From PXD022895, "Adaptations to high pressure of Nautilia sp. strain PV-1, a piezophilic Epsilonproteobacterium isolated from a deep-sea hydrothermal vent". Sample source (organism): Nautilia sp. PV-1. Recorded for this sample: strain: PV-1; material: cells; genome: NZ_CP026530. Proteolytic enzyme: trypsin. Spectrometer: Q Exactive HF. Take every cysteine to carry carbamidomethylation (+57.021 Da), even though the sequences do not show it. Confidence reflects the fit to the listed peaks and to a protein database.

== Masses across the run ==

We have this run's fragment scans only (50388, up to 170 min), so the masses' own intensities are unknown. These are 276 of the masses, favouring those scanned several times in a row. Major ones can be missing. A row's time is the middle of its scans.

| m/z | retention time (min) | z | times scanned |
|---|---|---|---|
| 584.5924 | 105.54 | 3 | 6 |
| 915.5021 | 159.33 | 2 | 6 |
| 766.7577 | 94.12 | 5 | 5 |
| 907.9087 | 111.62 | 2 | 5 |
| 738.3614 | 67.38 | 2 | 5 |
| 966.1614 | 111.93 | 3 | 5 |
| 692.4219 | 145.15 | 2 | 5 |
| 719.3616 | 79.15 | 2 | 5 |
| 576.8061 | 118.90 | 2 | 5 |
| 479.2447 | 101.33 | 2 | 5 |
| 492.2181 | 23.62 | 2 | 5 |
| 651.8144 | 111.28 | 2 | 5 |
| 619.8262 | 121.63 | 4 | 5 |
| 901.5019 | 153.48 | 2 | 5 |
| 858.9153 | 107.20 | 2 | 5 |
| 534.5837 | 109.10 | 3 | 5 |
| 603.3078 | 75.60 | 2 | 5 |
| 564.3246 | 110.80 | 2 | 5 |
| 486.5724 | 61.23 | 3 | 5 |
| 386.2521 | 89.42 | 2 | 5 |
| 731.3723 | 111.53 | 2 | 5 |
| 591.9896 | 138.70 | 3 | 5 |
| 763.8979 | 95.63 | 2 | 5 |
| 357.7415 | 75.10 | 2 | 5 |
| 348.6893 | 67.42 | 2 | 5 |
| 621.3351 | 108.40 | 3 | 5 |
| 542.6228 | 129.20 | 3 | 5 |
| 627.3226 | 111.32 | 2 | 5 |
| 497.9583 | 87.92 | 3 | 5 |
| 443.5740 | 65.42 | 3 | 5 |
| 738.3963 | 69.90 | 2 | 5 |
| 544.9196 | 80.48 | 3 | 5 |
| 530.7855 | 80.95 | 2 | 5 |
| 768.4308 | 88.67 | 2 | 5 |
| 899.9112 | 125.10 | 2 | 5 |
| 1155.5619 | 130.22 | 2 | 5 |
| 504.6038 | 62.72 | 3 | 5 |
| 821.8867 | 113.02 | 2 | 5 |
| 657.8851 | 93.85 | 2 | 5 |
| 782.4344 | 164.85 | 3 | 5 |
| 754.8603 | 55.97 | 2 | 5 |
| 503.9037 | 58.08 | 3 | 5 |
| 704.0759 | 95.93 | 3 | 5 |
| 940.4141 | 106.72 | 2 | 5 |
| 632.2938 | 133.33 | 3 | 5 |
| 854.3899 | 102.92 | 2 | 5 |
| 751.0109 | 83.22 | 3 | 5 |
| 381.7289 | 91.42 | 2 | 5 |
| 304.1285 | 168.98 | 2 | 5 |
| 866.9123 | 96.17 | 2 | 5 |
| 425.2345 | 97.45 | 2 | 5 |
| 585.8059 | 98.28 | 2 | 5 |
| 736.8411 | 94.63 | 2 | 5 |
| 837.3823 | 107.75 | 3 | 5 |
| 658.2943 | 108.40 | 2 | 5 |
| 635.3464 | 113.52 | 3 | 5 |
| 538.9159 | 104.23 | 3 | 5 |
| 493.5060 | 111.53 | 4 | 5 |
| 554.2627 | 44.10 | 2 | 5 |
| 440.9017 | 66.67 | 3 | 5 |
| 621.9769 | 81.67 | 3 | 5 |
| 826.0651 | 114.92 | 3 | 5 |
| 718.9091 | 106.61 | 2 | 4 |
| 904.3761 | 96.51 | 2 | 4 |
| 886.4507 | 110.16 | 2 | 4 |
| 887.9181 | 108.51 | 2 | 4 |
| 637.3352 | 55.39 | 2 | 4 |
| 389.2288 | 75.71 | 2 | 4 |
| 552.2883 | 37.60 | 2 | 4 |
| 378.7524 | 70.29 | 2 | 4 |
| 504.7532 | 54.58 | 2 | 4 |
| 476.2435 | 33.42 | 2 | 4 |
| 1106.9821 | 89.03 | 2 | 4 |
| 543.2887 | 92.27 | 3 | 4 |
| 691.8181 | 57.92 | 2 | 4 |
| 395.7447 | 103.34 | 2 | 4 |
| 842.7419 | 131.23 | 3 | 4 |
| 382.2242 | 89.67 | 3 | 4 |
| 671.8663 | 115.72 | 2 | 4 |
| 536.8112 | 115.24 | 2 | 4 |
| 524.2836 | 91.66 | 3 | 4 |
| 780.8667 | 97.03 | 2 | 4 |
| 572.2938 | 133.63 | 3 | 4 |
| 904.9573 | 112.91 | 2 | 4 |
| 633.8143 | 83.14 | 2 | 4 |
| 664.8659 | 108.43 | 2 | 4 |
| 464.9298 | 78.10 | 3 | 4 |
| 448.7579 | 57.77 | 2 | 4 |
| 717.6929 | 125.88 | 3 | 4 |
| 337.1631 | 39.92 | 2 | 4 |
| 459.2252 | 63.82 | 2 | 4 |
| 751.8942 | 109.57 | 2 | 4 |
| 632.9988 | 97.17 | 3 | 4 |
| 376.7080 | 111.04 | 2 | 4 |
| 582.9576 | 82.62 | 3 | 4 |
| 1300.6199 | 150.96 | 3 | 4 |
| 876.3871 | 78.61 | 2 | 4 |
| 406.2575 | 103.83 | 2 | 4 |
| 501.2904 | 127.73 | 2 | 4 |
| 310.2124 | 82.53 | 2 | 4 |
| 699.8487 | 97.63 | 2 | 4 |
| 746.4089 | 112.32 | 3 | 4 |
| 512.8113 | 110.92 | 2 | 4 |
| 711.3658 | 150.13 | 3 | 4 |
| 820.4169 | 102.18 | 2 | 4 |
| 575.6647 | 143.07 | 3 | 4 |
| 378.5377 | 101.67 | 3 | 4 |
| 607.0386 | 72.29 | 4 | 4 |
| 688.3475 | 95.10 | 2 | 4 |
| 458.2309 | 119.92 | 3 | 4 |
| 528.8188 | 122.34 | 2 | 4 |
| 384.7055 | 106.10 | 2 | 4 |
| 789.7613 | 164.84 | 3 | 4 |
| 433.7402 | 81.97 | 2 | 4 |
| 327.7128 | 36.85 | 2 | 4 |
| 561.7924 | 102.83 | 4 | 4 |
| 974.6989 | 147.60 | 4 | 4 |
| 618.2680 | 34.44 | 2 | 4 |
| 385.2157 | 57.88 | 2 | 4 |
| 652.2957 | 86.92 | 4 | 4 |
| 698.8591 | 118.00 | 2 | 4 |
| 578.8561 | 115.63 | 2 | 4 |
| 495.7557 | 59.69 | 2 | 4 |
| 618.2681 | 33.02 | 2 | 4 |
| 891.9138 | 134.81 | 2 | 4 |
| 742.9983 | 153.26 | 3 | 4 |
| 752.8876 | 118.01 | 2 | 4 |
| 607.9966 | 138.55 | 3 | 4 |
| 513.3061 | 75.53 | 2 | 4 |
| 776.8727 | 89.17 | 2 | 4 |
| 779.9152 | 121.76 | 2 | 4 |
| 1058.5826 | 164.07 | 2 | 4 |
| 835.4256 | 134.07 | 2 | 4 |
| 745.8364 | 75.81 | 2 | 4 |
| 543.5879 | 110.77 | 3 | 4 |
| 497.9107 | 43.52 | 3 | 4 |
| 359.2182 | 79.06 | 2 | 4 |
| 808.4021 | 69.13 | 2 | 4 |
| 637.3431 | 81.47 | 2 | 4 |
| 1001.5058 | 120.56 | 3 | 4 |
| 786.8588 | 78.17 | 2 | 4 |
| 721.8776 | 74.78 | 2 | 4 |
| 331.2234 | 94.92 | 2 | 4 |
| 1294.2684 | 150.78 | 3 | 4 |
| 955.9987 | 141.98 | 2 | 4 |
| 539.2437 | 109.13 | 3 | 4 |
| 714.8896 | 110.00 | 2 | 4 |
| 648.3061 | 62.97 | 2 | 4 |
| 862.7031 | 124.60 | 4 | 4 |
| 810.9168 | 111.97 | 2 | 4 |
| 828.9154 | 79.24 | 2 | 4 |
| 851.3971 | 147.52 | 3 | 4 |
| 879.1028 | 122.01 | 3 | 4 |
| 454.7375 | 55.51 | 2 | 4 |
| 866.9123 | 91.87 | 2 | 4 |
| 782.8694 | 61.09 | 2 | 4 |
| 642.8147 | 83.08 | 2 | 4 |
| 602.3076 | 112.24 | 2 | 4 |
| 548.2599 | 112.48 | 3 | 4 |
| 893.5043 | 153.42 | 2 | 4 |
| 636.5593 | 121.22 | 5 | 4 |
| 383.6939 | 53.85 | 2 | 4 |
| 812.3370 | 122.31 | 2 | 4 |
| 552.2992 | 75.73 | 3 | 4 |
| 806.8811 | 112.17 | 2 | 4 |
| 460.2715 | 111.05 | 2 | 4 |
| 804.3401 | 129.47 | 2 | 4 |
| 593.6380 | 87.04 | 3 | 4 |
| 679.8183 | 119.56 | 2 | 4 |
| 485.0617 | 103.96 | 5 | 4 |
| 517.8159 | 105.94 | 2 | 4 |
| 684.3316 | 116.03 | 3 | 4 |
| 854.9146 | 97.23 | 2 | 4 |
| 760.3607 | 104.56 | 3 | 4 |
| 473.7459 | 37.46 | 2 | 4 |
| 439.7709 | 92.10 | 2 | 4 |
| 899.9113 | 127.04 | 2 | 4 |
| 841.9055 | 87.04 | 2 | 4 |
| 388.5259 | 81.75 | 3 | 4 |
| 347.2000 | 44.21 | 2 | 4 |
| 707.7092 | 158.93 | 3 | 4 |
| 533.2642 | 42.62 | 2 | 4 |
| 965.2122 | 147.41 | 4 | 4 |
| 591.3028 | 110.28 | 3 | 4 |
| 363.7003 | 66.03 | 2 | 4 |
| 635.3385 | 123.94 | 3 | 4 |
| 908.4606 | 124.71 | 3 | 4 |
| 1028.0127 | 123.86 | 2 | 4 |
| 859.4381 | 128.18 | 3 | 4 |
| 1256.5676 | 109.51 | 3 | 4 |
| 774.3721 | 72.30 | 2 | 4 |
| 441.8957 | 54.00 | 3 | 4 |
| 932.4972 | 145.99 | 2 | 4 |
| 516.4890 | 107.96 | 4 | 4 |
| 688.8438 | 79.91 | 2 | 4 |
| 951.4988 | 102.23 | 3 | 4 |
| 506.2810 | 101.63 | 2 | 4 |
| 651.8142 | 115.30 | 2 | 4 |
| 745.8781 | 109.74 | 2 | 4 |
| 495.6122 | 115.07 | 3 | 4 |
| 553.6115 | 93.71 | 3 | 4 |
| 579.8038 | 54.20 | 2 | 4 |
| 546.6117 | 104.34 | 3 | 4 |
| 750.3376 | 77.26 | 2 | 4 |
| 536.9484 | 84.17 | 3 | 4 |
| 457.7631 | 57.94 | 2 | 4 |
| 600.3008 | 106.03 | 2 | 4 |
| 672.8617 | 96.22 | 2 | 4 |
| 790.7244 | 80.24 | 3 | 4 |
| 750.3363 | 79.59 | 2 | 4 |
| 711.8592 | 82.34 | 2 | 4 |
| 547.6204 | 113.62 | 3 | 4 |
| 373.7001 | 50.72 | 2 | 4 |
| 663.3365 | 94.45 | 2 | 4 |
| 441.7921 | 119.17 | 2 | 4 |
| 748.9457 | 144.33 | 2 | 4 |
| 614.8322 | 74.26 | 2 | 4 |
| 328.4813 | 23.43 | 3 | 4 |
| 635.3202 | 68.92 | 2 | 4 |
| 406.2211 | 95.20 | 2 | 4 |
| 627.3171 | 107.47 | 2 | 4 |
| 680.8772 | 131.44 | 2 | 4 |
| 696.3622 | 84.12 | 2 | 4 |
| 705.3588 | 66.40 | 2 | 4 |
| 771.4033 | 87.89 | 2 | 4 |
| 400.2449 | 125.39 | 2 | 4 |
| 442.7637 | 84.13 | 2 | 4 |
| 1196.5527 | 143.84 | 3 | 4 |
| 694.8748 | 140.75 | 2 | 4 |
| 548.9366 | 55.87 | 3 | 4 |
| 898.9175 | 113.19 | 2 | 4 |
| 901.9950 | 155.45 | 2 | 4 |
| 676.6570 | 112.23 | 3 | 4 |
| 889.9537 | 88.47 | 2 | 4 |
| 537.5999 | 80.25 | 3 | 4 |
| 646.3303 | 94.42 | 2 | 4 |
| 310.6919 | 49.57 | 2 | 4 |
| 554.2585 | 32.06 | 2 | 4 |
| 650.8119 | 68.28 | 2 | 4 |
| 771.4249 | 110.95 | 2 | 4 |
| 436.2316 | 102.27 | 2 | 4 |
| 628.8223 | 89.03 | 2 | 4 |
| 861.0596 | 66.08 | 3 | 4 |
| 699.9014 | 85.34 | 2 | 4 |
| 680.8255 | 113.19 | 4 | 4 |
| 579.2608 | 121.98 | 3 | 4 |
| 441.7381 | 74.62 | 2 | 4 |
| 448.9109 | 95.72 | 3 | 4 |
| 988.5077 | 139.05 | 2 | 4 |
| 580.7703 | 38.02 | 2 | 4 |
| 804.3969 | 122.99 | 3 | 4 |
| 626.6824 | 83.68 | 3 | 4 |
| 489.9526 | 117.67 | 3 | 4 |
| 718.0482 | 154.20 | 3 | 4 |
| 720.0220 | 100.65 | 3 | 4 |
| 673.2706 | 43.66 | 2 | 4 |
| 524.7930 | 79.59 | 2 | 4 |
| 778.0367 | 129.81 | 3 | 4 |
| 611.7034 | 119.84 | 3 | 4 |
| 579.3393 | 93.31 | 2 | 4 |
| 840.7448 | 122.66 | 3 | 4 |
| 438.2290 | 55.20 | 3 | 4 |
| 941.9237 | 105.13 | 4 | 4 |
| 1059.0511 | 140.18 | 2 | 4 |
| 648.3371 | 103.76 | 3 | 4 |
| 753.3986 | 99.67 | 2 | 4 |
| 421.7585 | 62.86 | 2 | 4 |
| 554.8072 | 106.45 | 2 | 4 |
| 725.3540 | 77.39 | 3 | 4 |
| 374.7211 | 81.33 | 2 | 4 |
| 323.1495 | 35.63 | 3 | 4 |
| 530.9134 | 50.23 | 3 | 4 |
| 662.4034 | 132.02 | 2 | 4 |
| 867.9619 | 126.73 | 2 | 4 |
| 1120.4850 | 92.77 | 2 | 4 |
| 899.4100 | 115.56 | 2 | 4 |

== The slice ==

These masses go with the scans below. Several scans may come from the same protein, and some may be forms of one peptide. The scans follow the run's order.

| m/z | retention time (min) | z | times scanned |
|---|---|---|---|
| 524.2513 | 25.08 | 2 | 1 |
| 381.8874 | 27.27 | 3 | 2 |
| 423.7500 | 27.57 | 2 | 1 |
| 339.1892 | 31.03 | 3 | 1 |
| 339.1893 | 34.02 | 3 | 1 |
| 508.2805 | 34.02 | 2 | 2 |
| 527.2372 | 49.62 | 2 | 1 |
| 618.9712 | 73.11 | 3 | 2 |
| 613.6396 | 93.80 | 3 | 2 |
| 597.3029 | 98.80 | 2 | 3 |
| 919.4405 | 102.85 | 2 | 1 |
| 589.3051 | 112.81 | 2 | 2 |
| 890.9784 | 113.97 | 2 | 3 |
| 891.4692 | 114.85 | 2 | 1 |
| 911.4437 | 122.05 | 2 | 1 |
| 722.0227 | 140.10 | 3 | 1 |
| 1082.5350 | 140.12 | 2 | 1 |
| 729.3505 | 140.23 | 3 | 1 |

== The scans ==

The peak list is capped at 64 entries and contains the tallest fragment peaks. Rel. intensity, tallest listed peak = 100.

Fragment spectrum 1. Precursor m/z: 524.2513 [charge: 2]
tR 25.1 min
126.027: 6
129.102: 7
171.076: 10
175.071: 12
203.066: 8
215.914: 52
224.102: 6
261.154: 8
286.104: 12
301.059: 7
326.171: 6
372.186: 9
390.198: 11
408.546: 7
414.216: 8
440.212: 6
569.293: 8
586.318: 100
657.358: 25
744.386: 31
Suggested sequence: DSTSAPVENK
Reliability: confident
Runners-up: -
Explained peaks: 129.10 -> y(1)-H2O | 175.07 -> a(2) | 203.07 -> b(2) | 261.15 -> y(2) | 286.10 -> b(3)-H2O | 326.17 -> int PVE | 372.19 -> y(3)-H2O | 390.20 -> y(3) | 414.22 -> y(8)-H2O 2+ | 440.21 -> int PVEN | 569.29 -> y(5)-NH3 | 586.32 -> y(5) | 657.36 -> y(6) | 744.39 -> y(7)

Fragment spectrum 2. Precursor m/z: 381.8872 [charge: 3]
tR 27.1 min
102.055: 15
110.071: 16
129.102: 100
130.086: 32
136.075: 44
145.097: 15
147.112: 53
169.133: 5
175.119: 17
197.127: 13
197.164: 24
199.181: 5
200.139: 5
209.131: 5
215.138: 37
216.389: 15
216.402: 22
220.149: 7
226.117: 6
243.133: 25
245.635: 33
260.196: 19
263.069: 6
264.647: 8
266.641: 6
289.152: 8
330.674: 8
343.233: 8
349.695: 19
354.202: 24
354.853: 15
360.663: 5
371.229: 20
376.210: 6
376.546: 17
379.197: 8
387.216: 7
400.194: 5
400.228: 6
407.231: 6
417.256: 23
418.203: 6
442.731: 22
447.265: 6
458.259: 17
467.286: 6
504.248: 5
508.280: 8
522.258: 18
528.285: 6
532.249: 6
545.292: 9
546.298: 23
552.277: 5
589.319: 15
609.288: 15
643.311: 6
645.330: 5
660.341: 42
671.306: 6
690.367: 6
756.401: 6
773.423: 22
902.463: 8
Suggested sequence: KIEINENRK
Reliability: confident
Runners-up: -
Explained peaks: 102.06 -> E immonium | 129.10 -> y(1)-H2O | 130.09 -> y(1)-NH3 | 147.11 -> y(1) | 209.13 -> y(3) 2+ | 264.65 -> y(4)-H2O 2+ | 330.67 -> y(5) 2+ | 343.23 -> a(3) | 354.20 -> b(3)-NH3 | 371.23 -> b(3) | 376.21 -> precursor-NH3 3+ | 387.22 -> y(6) 2+ | 400.19 -> int ENR | 400.23 -> y(3)-NH3 | 417.26 -> y(3) | 442.73 -> y(7)-H2O 2+ | 467.29 -> b(4)-NH3 | 508.28 -> y(8) 2+ | 528.29 -> y(4)-H2O | 546.30 -> y(4) | 643.31 -> y(5)-NH3 | 660.34 -> y(5) | 756.40 -> y(6)-NH3 | 773.42 -> y(6) | 902.46 -> y(7)

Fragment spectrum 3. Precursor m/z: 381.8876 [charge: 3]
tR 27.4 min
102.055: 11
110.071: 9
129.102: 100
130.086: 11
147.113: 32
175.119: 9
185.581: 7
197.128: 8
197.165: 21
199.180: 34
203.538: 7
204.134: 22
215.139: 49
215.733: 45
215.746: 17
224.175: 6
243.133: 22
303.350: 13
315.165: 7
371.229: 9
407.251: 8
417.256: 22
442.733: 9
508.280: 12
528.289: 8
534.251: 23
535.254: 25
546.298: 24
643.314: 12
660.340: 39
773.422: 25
The same precursor as scan 2 and at about the same time. Shared peaks include that scan's b(3), y(1), y(3), y(4), y(5), y(6) and y(8) 2+.
Suggested sequence: KIEINENRK
Reliability: confident
Runners-up: -
Explained peaks: 102.06 -> E immonium | 129.10 -> y(1)-H2O | 130.09 -> y(1)-NH3 | 147.11 -> y(1) | 224.18 -> b(2)-H2O | 371.23 -> b(3) | 417.26 -> y(3) | 442.73 -> y(7)-H2O 2+ | 508.28 -> y(8) 2+ | 528.29 -> y(4)-H2O | 546.30 -> y(4) | 643.31 -> y(5)-NH3 | 660.34 -> y(5) | 773.42 -> y(6)

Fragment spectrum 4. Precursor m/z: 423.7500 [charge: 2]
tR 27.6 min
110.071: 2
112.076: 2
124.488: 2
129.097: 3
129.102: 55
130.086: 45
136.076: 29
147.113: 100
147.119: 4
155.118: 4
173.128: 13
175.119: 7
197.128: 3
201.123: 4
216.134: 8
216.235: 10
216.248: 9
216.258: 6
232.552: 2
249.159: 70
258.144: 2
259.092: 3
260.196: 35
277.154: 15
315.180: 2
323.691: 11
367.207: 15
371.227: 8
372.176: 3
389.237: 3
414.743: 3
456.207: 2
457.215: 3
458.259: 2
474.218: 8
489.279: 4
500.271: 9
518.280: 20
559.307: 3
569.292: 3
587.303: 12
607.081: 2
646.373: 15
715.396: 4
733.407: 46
Suggested sequence: LSKEELK
Reliability: confident
Runners-up: -
Explained peaks: 129.10 -> y(1)-H2O | 130.09 -> y(1)-NH3 | 147.11 -> y(1) | 173.13 -> a(2) | 201.12 -> b(2) | 216.13 -> int SK | 258.14 -> int KE | 259.09 -> int EE | 260.20 -> y(2) | 315.18 -> y(5)-NH3 2+ | 323.69 -> y(5) 2+ | 367.21 -> y(6) 2+ | 371.23 -> y(3)-H2O | 372.18 -> int EEL | 389.24 -> y(3) | 414.74 -> precursor-H2O 2+ | 458.26 -> b(4) | 474.22 -> int SKEE | 500.27 -> y(4)-H2O | 518.28 -> y(4) | 559.31 -> a(5) | 569.29 -> b(5)-H2O | 587.30 -> b(5) | 646.37 -> y(5) | 715.40 -> y(6)-H2O | 733.41 -> y(6)

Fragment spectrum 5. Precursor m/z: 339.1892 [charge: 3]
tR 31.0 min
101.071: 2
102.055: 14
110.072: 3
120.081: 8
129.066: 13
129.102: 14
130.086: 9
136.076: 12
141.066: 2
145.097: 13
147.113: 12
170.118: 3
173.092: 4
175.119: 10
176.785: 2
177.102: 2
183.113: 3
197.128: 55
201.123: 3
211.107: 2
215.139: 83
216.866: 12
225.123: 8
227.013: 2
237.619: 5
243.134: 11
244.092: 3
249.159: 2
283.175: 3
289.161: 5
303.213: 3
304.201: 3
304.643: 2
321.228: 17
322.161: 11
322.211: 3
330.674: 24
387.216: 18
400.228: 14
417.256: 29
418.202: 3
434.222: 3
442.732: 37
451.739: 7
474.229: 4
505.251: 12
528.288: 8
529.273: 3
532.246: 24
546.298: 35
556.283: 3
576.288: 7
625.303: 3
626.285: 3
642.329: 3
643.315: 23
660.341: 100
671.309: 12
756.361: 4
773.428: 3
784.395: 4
Against scan 2, this peptide measures about 128.09 Da lighter. The peaks in common include that scan's y(1), y(3), y(4), y(5), y(5) 2+, y(6) and y(6) 2+. Moved by the same mass: that scan's b(3) to 243.13 (b(2) here).
Suggested sequence: IEINENRK
Reliability: confident
Runners-up: -
Explained peaks: 102.06 -> E immonium | 129.10 -> y(1)-H2O | 130.09 -> y(1)-NH3 | 147.11 -> y(1) | 215.14 -> a(2) | 225.12 -> b(2)-H2O | 243.13 -> b(2) | 244.09 -> int NE | 303.21 -> y(2) | 322.16 -> y(5)-NH3 2+ | 330.67 -> y(5) 2+ | 387.22 -> y(6) 2+ | 400.23 -> y(3)-NH3 | 417.26 -> y(3) | 442.73 -> y(7)-H2O 2+ | 451.74 -> y(7) 2+ | 528.29 -> y(4)-H2O | 529.27 -> y(4)-NH3 | 546.30 -> y(4) | 642.33 -> y(5)-H2O | 643.32 -> y(5)-NH3 | 660.34 -> y(5) | 773.43 -> y(6)

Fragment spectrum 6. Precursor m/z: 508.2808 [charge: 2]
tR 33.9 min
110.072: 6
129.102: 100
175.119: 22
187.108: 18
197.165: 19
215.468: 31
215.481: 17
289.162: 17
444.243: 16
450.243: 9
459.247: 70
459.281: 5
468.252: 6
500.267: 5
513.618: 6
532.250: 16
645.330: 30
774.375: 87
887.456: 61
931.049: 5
Compared with scan 2, this peptide measures about 128.09 Da lighter. Shifted by that mass: scan 2's y(3) to 289.16 (y(2) here), y(5) to 532.25 (y(4) here), y(6) to 645.33 (y(5) here), y(7) to 774.38 (y(6) here).
Suggested sequence: KIEINENR
Reliability: confident
Runners-up: -
Explained peaks: 175.12 -> y(1) | 289.16 -> y(2) | 532.25 -> y(4) | 645.33 -> y(5) | 774.38 -> y(6) | 887.46 -> y(7)

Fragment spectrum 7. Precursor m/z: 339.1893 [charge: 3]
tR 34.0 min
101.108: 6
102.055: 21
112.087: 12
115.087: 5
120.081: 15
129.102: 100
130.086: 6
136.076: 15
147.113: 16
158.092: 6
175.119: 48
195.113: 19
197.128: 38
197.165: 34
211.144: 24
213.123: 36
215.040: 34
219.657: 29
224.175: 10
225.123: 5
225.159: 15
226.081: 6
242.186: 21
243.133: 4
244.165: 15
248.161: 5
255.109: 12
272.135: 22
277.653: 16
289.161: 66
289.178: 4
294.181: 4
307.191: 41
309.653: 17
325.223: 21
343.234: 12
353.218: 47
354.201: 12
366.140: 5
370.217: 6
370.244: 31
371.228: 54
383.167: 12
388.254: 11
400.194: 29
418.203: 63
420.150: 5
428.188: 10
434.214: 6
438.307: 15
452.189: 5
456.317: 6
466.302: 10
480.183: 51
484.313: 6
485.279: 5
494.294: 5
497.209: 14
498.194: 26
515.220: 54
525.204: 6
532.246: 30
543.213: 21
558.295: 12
The same neutral mass as scan 6, in a different charge state and at about the same time. Shared peaks include that scan's y(1), y(2) and y(4).
Suggested sequence: KIEINENR
Reliability: confident
Runners-up: -
Explained peaks: 101.11 -> a(1) | 102.06 -> E immonium | 112.09 -> R-NH3 immonium | 158.09 -> y(1)-NH3 | 175.12 -> y(1) | 224.18 -> b(2)-H2O | 225.16 -> b(2)-NH3 | 242.19 -> b(2) | 272.14 -> y(2)-NH3 | 289.16 -> y(2) | 343.23 -> a(3) | 353.22 -> b(3)-H2O | 354.20 -> b(3)-NH3 | 371.23 -> b(3) | 400.19 -> y(3)-H2O | 418.20 -> y(3) | 456.32 -> a(4) | 466.30 -> b(4)-H2O | 484.31 -> b(4) | 515.22 -> y(4)-NH3 | 532.25 -> y(4)

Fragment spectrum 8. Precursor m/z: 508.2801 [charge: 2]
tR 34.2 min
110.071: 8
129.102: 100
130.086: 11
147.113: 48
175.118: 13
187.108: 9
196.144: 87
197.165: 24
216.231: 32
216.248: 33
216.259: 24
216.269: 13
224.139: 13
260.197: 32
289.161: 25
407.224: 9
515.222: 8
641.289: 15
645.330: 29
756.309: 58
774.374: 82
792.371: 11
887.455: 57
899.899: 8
The same precursor as scan 6 and at about the same time. Shared peaks include that scan's y(1), y(2), y(5), y(6) and y(7).
Suggested sequence: KIEINENR
Reliability: confident
Runners-up: -
Explained peaks: 175.12 -> y(1) | 289.16 -> y(2) | 515.22 -> y(4)-NH3 | 645.33 -> y(5) | 774.37 -> y(6) | 887.46 -> y(7)

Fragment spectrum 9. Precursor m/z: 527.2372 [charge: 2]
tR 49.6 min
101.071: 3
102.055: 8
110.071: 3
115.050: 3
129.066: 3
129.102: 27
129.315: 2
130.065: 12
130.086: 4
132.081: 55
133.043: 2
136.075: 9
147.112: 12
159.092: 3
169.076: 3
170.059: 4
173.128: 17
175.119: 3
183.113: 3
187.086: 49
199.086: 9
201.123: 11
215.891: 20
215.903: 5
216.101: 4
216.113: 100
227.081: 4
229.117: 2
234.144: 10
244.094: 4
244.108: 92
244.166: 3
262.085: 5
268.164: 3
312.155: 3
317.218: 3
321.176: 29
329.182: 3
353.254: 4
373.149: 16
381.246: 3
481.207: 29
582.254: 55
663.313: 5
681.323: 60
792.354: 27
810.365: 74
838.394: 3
Suggested sequence: GWEVTCSSK
Reliability: confident
Runners-up: -
Explained peaks: 102.06 -> E immonium | 129.10 -> y(1)-H2O | 130.09 -> y(1)-NH3 | 133.04 -> C(cam) immonium | 147.11 -> y(1) | 159.09 -> W immonium | 173.13 -> int VT-CO | 183.11 -> int VT-H2O | 201.12 -> int VT | 216.11 -> a(2) | 229.12 -> int EV | 234.14 -> y(2) | 244.11 -> b(2) | 262.09 -> int TC | 321.18 -> y(3) | 373.15 -> b(3) | 481.21 -> y(4) | 582.25 -> y(5) | 663.31 -> y(6)-H2O | 681.32 -> y(6) | 792.35 -> y(7)-H2O | 810.37 -> y(7)

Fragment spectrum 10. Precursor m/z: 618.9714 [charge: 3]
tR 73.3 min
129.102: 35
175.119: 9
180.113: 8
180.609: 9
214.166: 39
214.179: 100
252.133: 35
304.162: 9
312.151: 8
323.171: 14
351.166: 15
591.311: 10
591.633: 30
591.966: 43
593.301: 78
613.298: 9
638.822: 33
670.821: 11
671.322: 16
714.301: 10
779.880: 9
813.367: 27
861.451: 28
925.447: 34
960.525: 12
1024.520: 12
Suggested sequence: QPAAFCGVVGM(+15.99)KPTYGR
Reliability: fairly confident
Runners-up: -
Explained peaks: 175.12 -> y(1) | 351.17 -> b(4)-NH3 | 593.30 -> y(5) | 613.30 -> precursor-NH3 3+ | 638.82 -> y(12)-CH4SO 2+ | 670.82 -> y(12) 2+ | 671.32 -> b(13)-H2O 2+ | 714.30 -> b(7)-H2O | 779.88 -> y(14) 2+ | 813.37 -> b(8)-H2O | 861.45 -> y(8)-CH4SO | 925.45 -> y(8) | 960.53 -> y(9)-CH4SO | 1024.52 -> y(9)

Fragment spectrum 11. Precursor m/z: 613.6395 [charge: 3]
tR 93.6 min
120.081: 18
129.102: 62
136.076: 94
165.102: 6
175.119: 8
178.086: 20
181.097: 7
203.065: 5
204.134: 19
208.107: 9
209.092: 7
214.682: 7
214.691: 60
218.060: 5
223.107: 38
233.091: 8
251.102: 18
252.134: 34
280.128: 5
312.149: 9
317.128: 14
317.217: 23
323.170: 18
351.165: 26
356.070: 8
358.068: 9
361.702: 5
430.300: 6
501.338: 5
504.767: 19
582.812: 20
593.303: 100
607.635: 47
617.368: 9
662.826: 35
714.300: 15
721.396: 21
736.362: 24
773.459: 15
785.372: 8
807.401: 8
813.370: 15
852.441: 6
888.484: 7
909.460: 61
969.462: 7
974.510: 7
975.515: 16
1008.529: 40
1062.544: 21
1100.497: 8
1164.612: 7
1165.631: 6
Compared with scan 10, this peptide measures about 16.00 Da lighter. Shared peaks include scan 10's y(1) and y(5). Moved by the same mass, divided by the ion's charge: scan 10's y(8) to 909.46, y(9) to 1008.53, y(12) 2+ to 662.83.
Suggested sequence: QPAAFCGVVGMKPTYGR
Reliability: confident
Runners-up: -
Explained peaks: 120.08 -> F immonium | 136.08 -> Y immonium | 175.12 -> y(1) | 208.11 -> b(2)-H2O | 209.09 -> b(2)-NH3 | 218.06 -> int CG | 280.13 -> b(3)-NH3 | 317.13 -> int CGV | 351.17 -> b(4)-NH3 | 504.77 -> y(9) 2+ | 582.81 -> y(11) 2+ | 593.30 -> y(5) | 607.64 -> precursor-H2O 3+ | 662.83 -> y(12) 2+ | 714.30 -> b(7)-H2O | 721.40 -> y(6) | 736.36 -> y(13) 2+ | 807.40 -> y(15) 2+ | 813.37 -> b(8)-H2O | 852.44 -> y(7) | 909.46 -> y(8) | 969.46 -> b(10)-H2O | 1008.53 -> y(9) | 1100.50 -> b(11)-H2O | 1164.61 -> y(11)

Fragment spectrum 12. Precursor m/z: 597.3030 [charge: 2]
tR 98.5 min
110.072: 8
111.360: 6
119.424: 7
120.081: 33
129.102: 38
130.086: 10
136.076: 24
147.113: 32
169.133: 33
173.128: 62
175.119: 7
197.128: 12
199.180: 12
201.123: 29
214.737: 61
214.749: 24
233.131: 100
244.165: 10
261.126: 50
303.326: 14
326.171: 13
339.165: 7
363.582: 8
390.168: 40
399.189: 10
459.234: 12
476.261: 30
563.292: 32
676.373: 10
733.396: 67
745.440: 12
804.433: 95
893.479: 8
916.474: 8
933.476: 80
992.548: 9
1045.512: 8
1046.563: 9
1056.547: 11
Suggested sequence: M(+15.99)LEAGLSPFGR
Reliability: confident
Runners-up: -
Explained peaks: 120.08 -> F immonium | 173.13 -> int LS-CO | 175.12 -> y(1) | 197.13 -> b(2)-CH4SO | 201.12 -> int LS | 233.13 -> a(2) | 261.13 -> b(2) | 326.17 -> b(3)-CH4SO | 390.17 -> b(3) | 459.23 -> y(4)-NH3 | 476.26 -> y(4) | 563.29 -> y(5) | 676.37 -> y(6) | 733.40 -> y(7) | 804.43 -> y(8) | 933.48 -> y(9) | 1046.56 -> y(10)

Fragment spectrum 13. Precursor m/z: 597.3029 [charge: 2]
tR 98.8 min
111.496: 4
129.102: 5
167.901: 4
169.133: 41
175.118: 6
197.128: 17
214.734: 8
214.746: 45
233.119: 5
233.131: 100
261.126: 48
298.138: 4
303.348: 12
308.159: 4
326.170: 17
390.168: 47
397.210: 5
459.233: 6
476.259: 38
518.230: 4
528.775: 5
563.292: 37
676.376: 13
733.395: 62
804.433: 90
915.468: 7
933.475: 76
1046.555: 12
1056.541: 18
Same precursor as scan 12 and at about the same time. Shared peaks include that scan's y(1), y(4), y(5), y(6), y(7), y(8), y(9) and y(10).
Suggested sequence: M(+15.99)LEAGLSPFGR
Reliability: confident
Runners-up: -
Explained peaks: 175.12 -> y(1) | 197.13 -> b(2)-CH4SO | 233.13 -> a(2) | 261.13 -> b(2) | 326.17 -> b(3)-CH4SO | 390.17 -> b(3) | 397.21 -> b(4)-CH4SO | 459.23 -> y(4)-NH3 | 476.26 -> y(4) | 518.23 -> b(5) | 563.29 -> y(5) | 676.38 -> y(6) | 733.40 -> y(7) | 804.43 -> y(8) | 915.47 -> y(9)-H2O | 933.48 -> y(9) | 1046.56 -> y(10)

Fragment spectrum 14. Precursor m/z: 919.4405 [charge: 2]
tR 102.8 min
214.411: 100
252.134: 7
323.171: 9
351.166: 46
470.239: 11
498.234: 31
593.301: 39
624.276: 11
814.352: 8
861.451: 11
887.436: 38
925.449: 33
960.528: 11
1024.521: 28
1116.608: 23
Against scan 10, the neutral mass is about 17.03 Da lighter. Shared peaks include scan 10's y(5), y(8) and y(9).
Suggested sequence: (-17.03)-QPAAFCGVVGM(+15.99)KPTYGR
Reliability: fairly confident
Runners-up: -
Explained peaks: 252.13 -> a(3) | 323.17 -> a(4) | 351.17 -> b(4) | 470.24 -> a(5) | 498.23 -> b(5) | 593.30 -> y(5) | 814.35 -> b(8) | 861.45 -> y(8)-CH4SO | 887.44 -> precursor-CH4SO 2+ | 925.45 -> y(8) | 960.53 -> y(9)-CH4SO | 1024.52 -> y(9) | 1116.61 -> y(11)-CH4SO

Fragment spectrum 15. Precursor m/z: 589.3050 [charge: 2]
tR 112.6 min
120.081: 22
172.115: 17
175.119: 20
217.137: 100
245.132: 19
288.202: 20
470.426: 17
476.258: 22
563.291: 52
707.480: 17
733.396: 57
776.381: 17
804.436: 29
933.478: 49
Relative to scan 13, the neutral mass is about 16.00 Da lighter. The peaks in common include that scan's y(1), y(4), y(5), y(7), y(8) and y(9). Shifted by that mass: that scan's b(2) to 245.13.
Suggested sequence: MLEAGLSPFGR
Reliability: confident
Runners-up: -
Explained peaks: 120.08 -> F immonium | 175.12 -> y(1) | 217.14 -> a(2) | 245.13 -> b(2) | 476.26 -> y(4) | 563.29 -> y(5) | 733.40 -> y(7) | 804.44 -> y(8) | 933.48 -> y(9)

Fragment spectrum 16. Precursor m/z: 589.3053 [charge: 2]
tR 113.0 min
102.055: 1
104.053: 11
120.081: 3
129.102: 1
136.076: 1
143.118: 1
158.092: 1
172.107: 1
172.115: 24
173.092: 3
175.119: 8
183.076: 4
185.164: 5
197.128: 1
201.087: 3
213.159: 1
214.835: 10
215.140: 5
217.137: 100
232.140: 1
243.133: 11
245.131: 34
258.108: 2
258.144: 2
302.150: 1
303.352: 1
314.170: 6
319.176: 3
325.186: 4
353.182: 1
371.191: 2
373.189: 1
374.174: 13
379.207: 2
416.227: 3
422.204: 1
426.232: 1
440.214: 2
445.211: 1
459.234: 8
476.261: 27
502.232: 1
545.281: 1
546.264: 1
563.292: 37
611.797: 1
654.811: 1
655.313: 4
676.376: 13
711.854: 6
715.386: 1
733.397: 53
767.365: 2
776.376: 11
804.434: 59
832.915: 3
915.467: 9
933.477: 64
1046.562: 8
The same precursor as scan 15 and at about the same time. Recurring here: scan 15's b(2), y(1), y(4), y(5), y(7), y(8) and y(9).
Suggested sequence: MLEAGLSPFGR
Reliability: confident
Runners-up: -
Explained peaks: 102.06 -> E immonium | 104.05 -> M immonium | 120.08 -> F immonium | 158.09 -> y(1)-NH3 | 173.09 -> int EA-CO | 175.12 -> y(1) | 183.08 -> int EA-H2O | 201.09 -> int EA | 215.14 -> int LE-CO | 217.14 -> a(2) | 232.14 -> y(2) | 243.13 -> int LE | 245.13 -> b(2) | 258.11 -> int EAG | 258.14 -> int GLS | 302.15 -> int PFG | 314.17 -> int LEA | 371.19 -> int LEAG | 374.17 -> b(3) | 379.21 -> y(3) | 445.21 -> b(4) | 459.23 -> y(4)-NH3 | 476.26 -> y(4) | 502.23 -> b(5) | 545.28 -> y(5)-H2O | 546.26 -> y(5)-NH3 | 563.29 -> y(5) | 676.38 -> y(6) | 715.39 -> y(7)-H2O | 733.40 -> y(7) | 804.43 -> y(8) | 915.47 -> y(9)-H2O | 933.48 -> y(9) | 1046.56 -> y(10)

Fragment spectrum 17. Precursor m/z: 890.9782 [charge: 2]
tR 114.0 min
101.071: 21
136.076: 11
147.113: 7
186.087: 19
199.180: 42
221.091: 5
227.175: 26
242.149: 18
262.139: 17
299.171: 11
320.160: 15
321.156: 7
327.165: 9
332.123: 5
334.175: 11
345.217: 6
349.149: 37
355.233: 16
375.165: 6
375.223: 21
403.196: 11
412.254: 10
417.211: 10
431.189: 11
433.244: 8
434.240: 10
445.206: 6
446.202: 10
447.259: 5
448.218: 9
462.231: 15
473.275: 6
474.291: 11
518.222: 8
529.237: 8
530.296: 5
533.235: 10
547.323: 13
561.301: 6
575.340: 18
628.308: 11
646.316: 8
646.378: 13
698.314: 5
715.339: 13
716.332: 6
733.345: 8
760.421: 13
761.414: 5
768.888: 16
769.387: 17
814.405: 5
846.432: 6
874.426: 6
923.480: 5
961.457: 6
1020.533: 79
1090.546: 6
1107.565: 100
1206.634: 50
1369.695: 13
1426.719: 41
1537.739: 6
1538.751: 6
Suggested sequence: ILQGYVSPYNATVIDK
Reliability: confident
Runners-up: -
Explained peaks: 101.07 -> Q immonium | 136.08 -> Y immonium | 147.11 -> y(1) | 186.09 -> int QG | 199.18 -> a(2) | 221.09 -> int GY | 227.18 -> b(2) | 242.15 -> int LQ | 262.14 -> y(2) | 299.17 -> int LQG | 320.16 -> int GYV | 349.15 -> int QGY | 355.23 -> b(3) | 375.17 -> int PYN | 375.22 -> y(3) | 412.25 -> b(4) | 446.20 -> int PYNA | 448.22 -> int QGYV | 462.23 -> int LQGY | 474.29 -> y(4) | 575.34 -> y(5) | 646.32 -> int PYNATV | 646.38 -> y(6) | 760.42 -> y(7) | 761.41 -> b(7) | 768.89 -> y(14)-H2O 2+ | 769.39 -> y(14)-H2O 2+ M+1 | 923.48 -> y(8) | 1020.53 -> y(9) | 1090.55 -> y(10)-NH3 | 1107.57 -> y(10) | 1369.70 -> y(12) | 1426.72 -> y(13) | 1537.74 -> y(14)-NH3 | 1538.75 -> y(14)-NH3 M+1

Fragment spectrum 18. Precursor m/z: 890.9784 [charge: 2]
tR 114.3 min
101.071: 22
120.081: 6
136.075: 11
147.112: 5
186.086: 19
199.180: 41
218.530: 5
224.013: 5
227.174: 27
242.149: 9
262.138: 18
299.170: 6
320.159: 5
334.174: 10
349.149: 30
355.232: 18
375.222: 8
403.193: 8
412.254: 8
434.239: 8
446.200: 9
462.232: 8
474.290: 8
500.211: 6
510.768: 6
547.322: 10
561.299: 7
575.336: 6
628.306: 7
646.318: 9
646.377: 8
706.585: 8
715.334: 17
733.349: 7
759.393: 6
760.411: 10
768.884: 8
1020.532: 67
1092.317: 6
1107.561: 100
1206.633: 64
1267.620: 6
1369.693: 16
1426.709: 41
The same precursor as scan 17 and at about the same time. Recurring here: scan 17's y(4), y(5), y(6), y(7), y(9), y(10), y(12) and y(13).
Suggested sequence: ILQGYVSPYNATVIDK
Reliability: confident
Runners-up: -
Explained peaks: 101.07 -> Q immonium | 136.08 -> Y immonium | 147.11 -> y(1) | 186.09 -> int QG | 199.18 -> a(2) | 227.17 -> b(2) | 242.15 -> int LQ | 262.14 -> y(2) | 299.17 -> int LQG | 320.16 -> int GYV | 349.15 -> int QGY | 355.23 -> b(3) | 375.22 -> y(3) | 412.25 -> b(4) | 446.20 -> int PYNA | 462.23 -> int LQGY | 474.29 -> y(4) | 510.77 -> y(9) 2+ | 575.34 -> y(5) | 646.32 -> int PYNATV | 646.38 -> y(6) | 760.41 -> y(7) | 768.88 -> y(14)-H2O 2+ | 1020.53 -> y(9) | 1107.56 -> y(10) | 1206.63 -> y(11) | 1369.69 -> y(12) | 1426.71 -> y(13)

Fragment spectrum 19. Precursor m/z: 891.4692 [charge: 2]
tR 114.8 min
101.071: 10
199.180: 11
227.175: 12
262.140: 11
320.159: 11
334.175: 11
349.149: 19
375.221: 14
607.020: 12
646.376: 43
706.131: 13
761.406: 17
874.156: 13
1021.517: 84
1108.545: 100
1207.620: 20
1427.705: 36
Against scan 18, the neutral mass is about 0.98 Da heavier. Recurring here: scan 18's b(2), y(2), y(3) and y(6). Moved by the same mass: that scan's y(10) to 1108.55, y(13) to 1427.71.
Suggested sequence: ILQGYVSPYN(+0.98)ATVIDK
Reliability: confident
Runners-up: -
Explained peaks: 101.07 -> Q immonium | 199.18 -> a(2) | 227.18 -> b(2) | 262.14 -> y(2) | 320.16 -> int GYV | 349.15 -> int QGY | 375.22 -> y(3) | 646.38 -> y(6) | 761.41 -> b(7) | 1021.52 -> b(9) | 1108.55 -> y(10) | 1207.62 -> b(11) | 1427.71 -> y(13)

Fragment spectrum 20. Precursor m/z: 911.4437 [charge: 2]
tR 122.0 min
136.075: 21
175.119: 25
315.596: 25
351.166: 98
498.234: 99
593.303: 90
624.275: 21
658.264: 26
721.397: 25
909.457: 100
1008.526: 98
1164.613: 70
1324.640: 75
Relative to scan 14, this peptide measures about 15.99 Da lighter. Recurring here: that scan's b(4), b(5) and y(5). Shifted by that mass: scan 14's y(8) to 909.46, y(9) to 1008.53.
Suggested sequence: (-17.03)-QPAAFCGVVGMKPTYGR
Reliability: confident
Runners-up: -
Explained peaks: 136.08 -> Y immonium | 175.12 -> y(1) | 351.17 -> b(4) | 498.23 -> b(5) | 593.30 -> y(5) | 658.26 -> b(6) | 721.40 -> y(6) | 909.46 -> y(8) | 1008.53 -> y(9) | 1164.61 -> y(11) | 1324.64 -> y(12)

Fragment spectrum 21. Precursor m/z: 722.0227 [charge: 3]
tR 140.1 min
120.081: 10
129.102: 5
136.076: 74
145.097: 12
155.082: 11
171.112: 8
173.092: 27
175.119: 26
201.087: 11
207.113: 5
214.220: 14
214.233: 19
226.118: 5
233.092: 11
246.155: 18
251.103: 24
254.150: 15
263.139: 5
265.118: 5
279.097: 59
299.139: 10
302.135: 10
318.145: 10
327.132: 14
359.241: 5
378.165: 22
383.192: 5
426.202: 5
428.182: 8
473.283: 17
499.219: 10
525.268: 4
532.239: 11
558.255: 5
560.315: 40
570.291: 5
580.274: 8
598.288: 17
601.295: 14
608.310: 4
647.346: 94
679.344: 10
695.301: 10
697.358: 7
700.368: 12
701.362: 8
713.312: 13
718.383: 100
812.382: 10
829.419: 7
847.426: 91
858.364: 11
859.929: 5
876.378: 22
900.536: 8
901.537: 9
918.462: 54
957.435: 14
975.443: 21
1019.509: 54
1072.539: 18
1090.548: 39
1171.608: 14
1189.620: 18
Suggested sequence: YDVATYYVVATAEASSNLAR
Reliability: confident
Runners-up: -
Explained peaks: 136.08 -> Y immonium | 145.10 -> int AT-CO | 155.08 -> int AT-H2O | 171.11 -> int VA | 173.09 -> int AT | 175.12 -> y(1) | 201.09 -> int AE | 246.16 -> y(2) | 251.10 -> a(2) | 263.14 -> int YV | 265.12 -> int TY | 279.10 -> b(2) | 299.14 -> int YY-CO | 302.14 -> int TAE | 327.13 -> int YY | 359.24 -> y(3) | 378.17 -> b(3) | 426.20 -> int YYV | 428.18 -> int TYY | 473.28 -> y(4) | 499.22 -> int ATYY | 525.27 -> int YYVV | 532.24 -> b(5)-H2O | 560.32 -> y(5) | 647.35 -> y(6) | 695.30 -> b(6)-H2O | 700.37 -> y(7)-H2O | 701.36 -> y(7)-NH3 | 713.31 -> b(6) | 718.38 -> y(7) | 829.42 -> y(8)-H2O | 847.43 -> y(8) | 858.36 -> b(7)-H2O | 876.38 -> b(7) | 918.46 -> y(9) | 957.44 -> b(8)-H2O | 975.44 -> b(8) | 1019.51 -> y(10) | 1072.54 -> y(11)-H2O | 1090.55 -> y(11) | 1171.61 -> y(12)-H2O | 1189.62 -> y(12)

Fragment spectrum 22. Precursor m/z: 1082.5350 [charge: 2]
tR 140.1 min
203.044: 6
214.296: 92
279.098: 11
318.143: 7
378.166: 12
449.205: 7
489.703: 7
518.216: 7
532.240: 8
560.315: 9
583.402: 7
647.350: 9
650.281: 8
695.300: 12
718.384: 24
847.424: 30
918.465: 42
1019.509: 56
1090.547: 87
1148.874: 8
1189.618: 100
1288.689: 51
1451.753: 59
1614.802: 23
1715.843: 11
The same neutral mass as scan 21, in a different charge state and at about the same time. Shared peaks include scan 21's y(5), y(6), y(7), y(8), y(9), y(10), y(11) and y(12).
Suggested sequence: YDVATYYVVATAEASSNLAR
Reliability: confident
Runners-up: -
Explained peaks: 279.10 -> b(2) | 378.17 -> b(3) | 449.21 -> b(4) | 532.24 -> b(5)-H2O | 560.32 -> y(5) | 647.35 -> y(6) | 695.30 -> b(6)-H2O | 718.38 -> y(7) | 847.42 -> y(8) | 918.47 -> y(9) | 1019.51 -> y(10) | 1090.55 -> y(11) | 1189.62 -> y(12) | 1288.69 -> y(13) | 1451.75 -> y(14) | 1614.80 -> y(15) | 1715.84 -> y(16)

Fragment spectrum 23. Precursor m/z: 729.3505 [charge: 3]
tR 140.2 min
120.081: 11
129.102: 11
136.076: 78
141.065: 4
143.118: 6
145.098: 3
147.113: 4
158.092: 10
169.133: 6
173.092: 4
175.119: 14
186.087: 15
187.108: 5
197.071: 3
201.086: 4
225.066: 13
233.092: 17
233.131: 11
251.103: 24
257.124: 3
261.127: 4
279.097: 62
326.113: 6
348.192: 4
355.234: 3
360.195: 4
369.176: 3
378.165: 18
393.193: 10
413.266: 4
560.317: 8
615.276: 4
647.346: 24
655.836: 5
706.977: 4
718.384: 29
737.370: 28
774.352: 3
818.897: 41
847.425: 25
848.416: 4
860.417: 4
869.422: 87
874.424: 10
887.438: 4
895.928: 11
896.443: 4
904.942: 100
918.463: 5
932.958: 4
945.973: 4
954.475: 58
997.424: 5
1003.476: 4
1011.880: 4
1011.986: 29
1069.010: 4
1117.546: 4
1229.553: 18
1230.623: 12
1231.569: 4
Suggested sequence: unknown

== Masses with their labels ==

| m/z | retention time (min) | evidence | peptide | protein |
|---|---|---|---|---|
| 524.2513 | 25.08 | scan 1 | DSTSAPVENK | gatA |
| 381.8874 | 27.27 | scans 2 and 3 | KIEINENRK | gatA |
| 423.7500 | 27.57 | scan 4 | LSKEELK | gatA |
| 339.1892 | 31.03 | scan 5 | IEINENRK | gatA |
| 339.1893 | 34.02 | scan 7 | KIEINENR | gatA |
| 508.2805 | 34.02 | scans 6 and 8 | KIEINENR | gatA |
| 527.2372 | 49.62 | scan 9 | GWEVTCSSK | gatA |
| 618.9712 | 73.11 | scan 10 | QPAAFCGVVGM(+15.99)KPTYGR | gatA |
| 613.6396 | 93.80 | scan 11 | QPAAFCGVVGMKPTYGR | gatA |
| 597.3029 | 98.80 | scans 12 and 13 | M(+15.99)LEAGLSPFGR | gatA |
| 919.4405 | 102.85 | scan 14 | (-17.03)-QPAAFCGVVGM(+15.99)KPTYGR | gatA |
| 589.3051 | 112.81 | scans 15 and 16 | MLEAGLSPFGR | gatA |
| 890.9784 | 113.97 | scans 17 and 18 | ILQGYVSPYNATVIDK | gatA |
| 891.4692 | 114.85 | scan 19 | ILQGYVSPYN(+0.98)ATVIDK | gatA |
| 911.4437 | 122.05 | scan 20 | (-17.03)-QPAAFCGVVGMKPTYGR | gatA |
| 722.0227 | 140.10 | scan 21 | YDVATYYVVATAEASSNLAR | gatA |
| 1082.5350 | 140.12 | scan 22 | YDVATYYVVATAEASSNLAR | gatA |
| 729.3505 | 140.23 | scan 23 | unknown | - |

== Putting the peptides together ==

- Scans 1, 2, 3, 4, 5, 6, 7, 8, 9, 10, 11, 12, 13, 14, 15, 16, 17, 18, 19, 20, 21 and 22: 10 peptides of Glutamyl-tRNA(Gln) amidotransferase subunit A (gatA, B9L901, Nautilia profundicola). These scans cover residues 10-16, 63-98, 158-174, 214-232 and 277-296 of its 451 residues.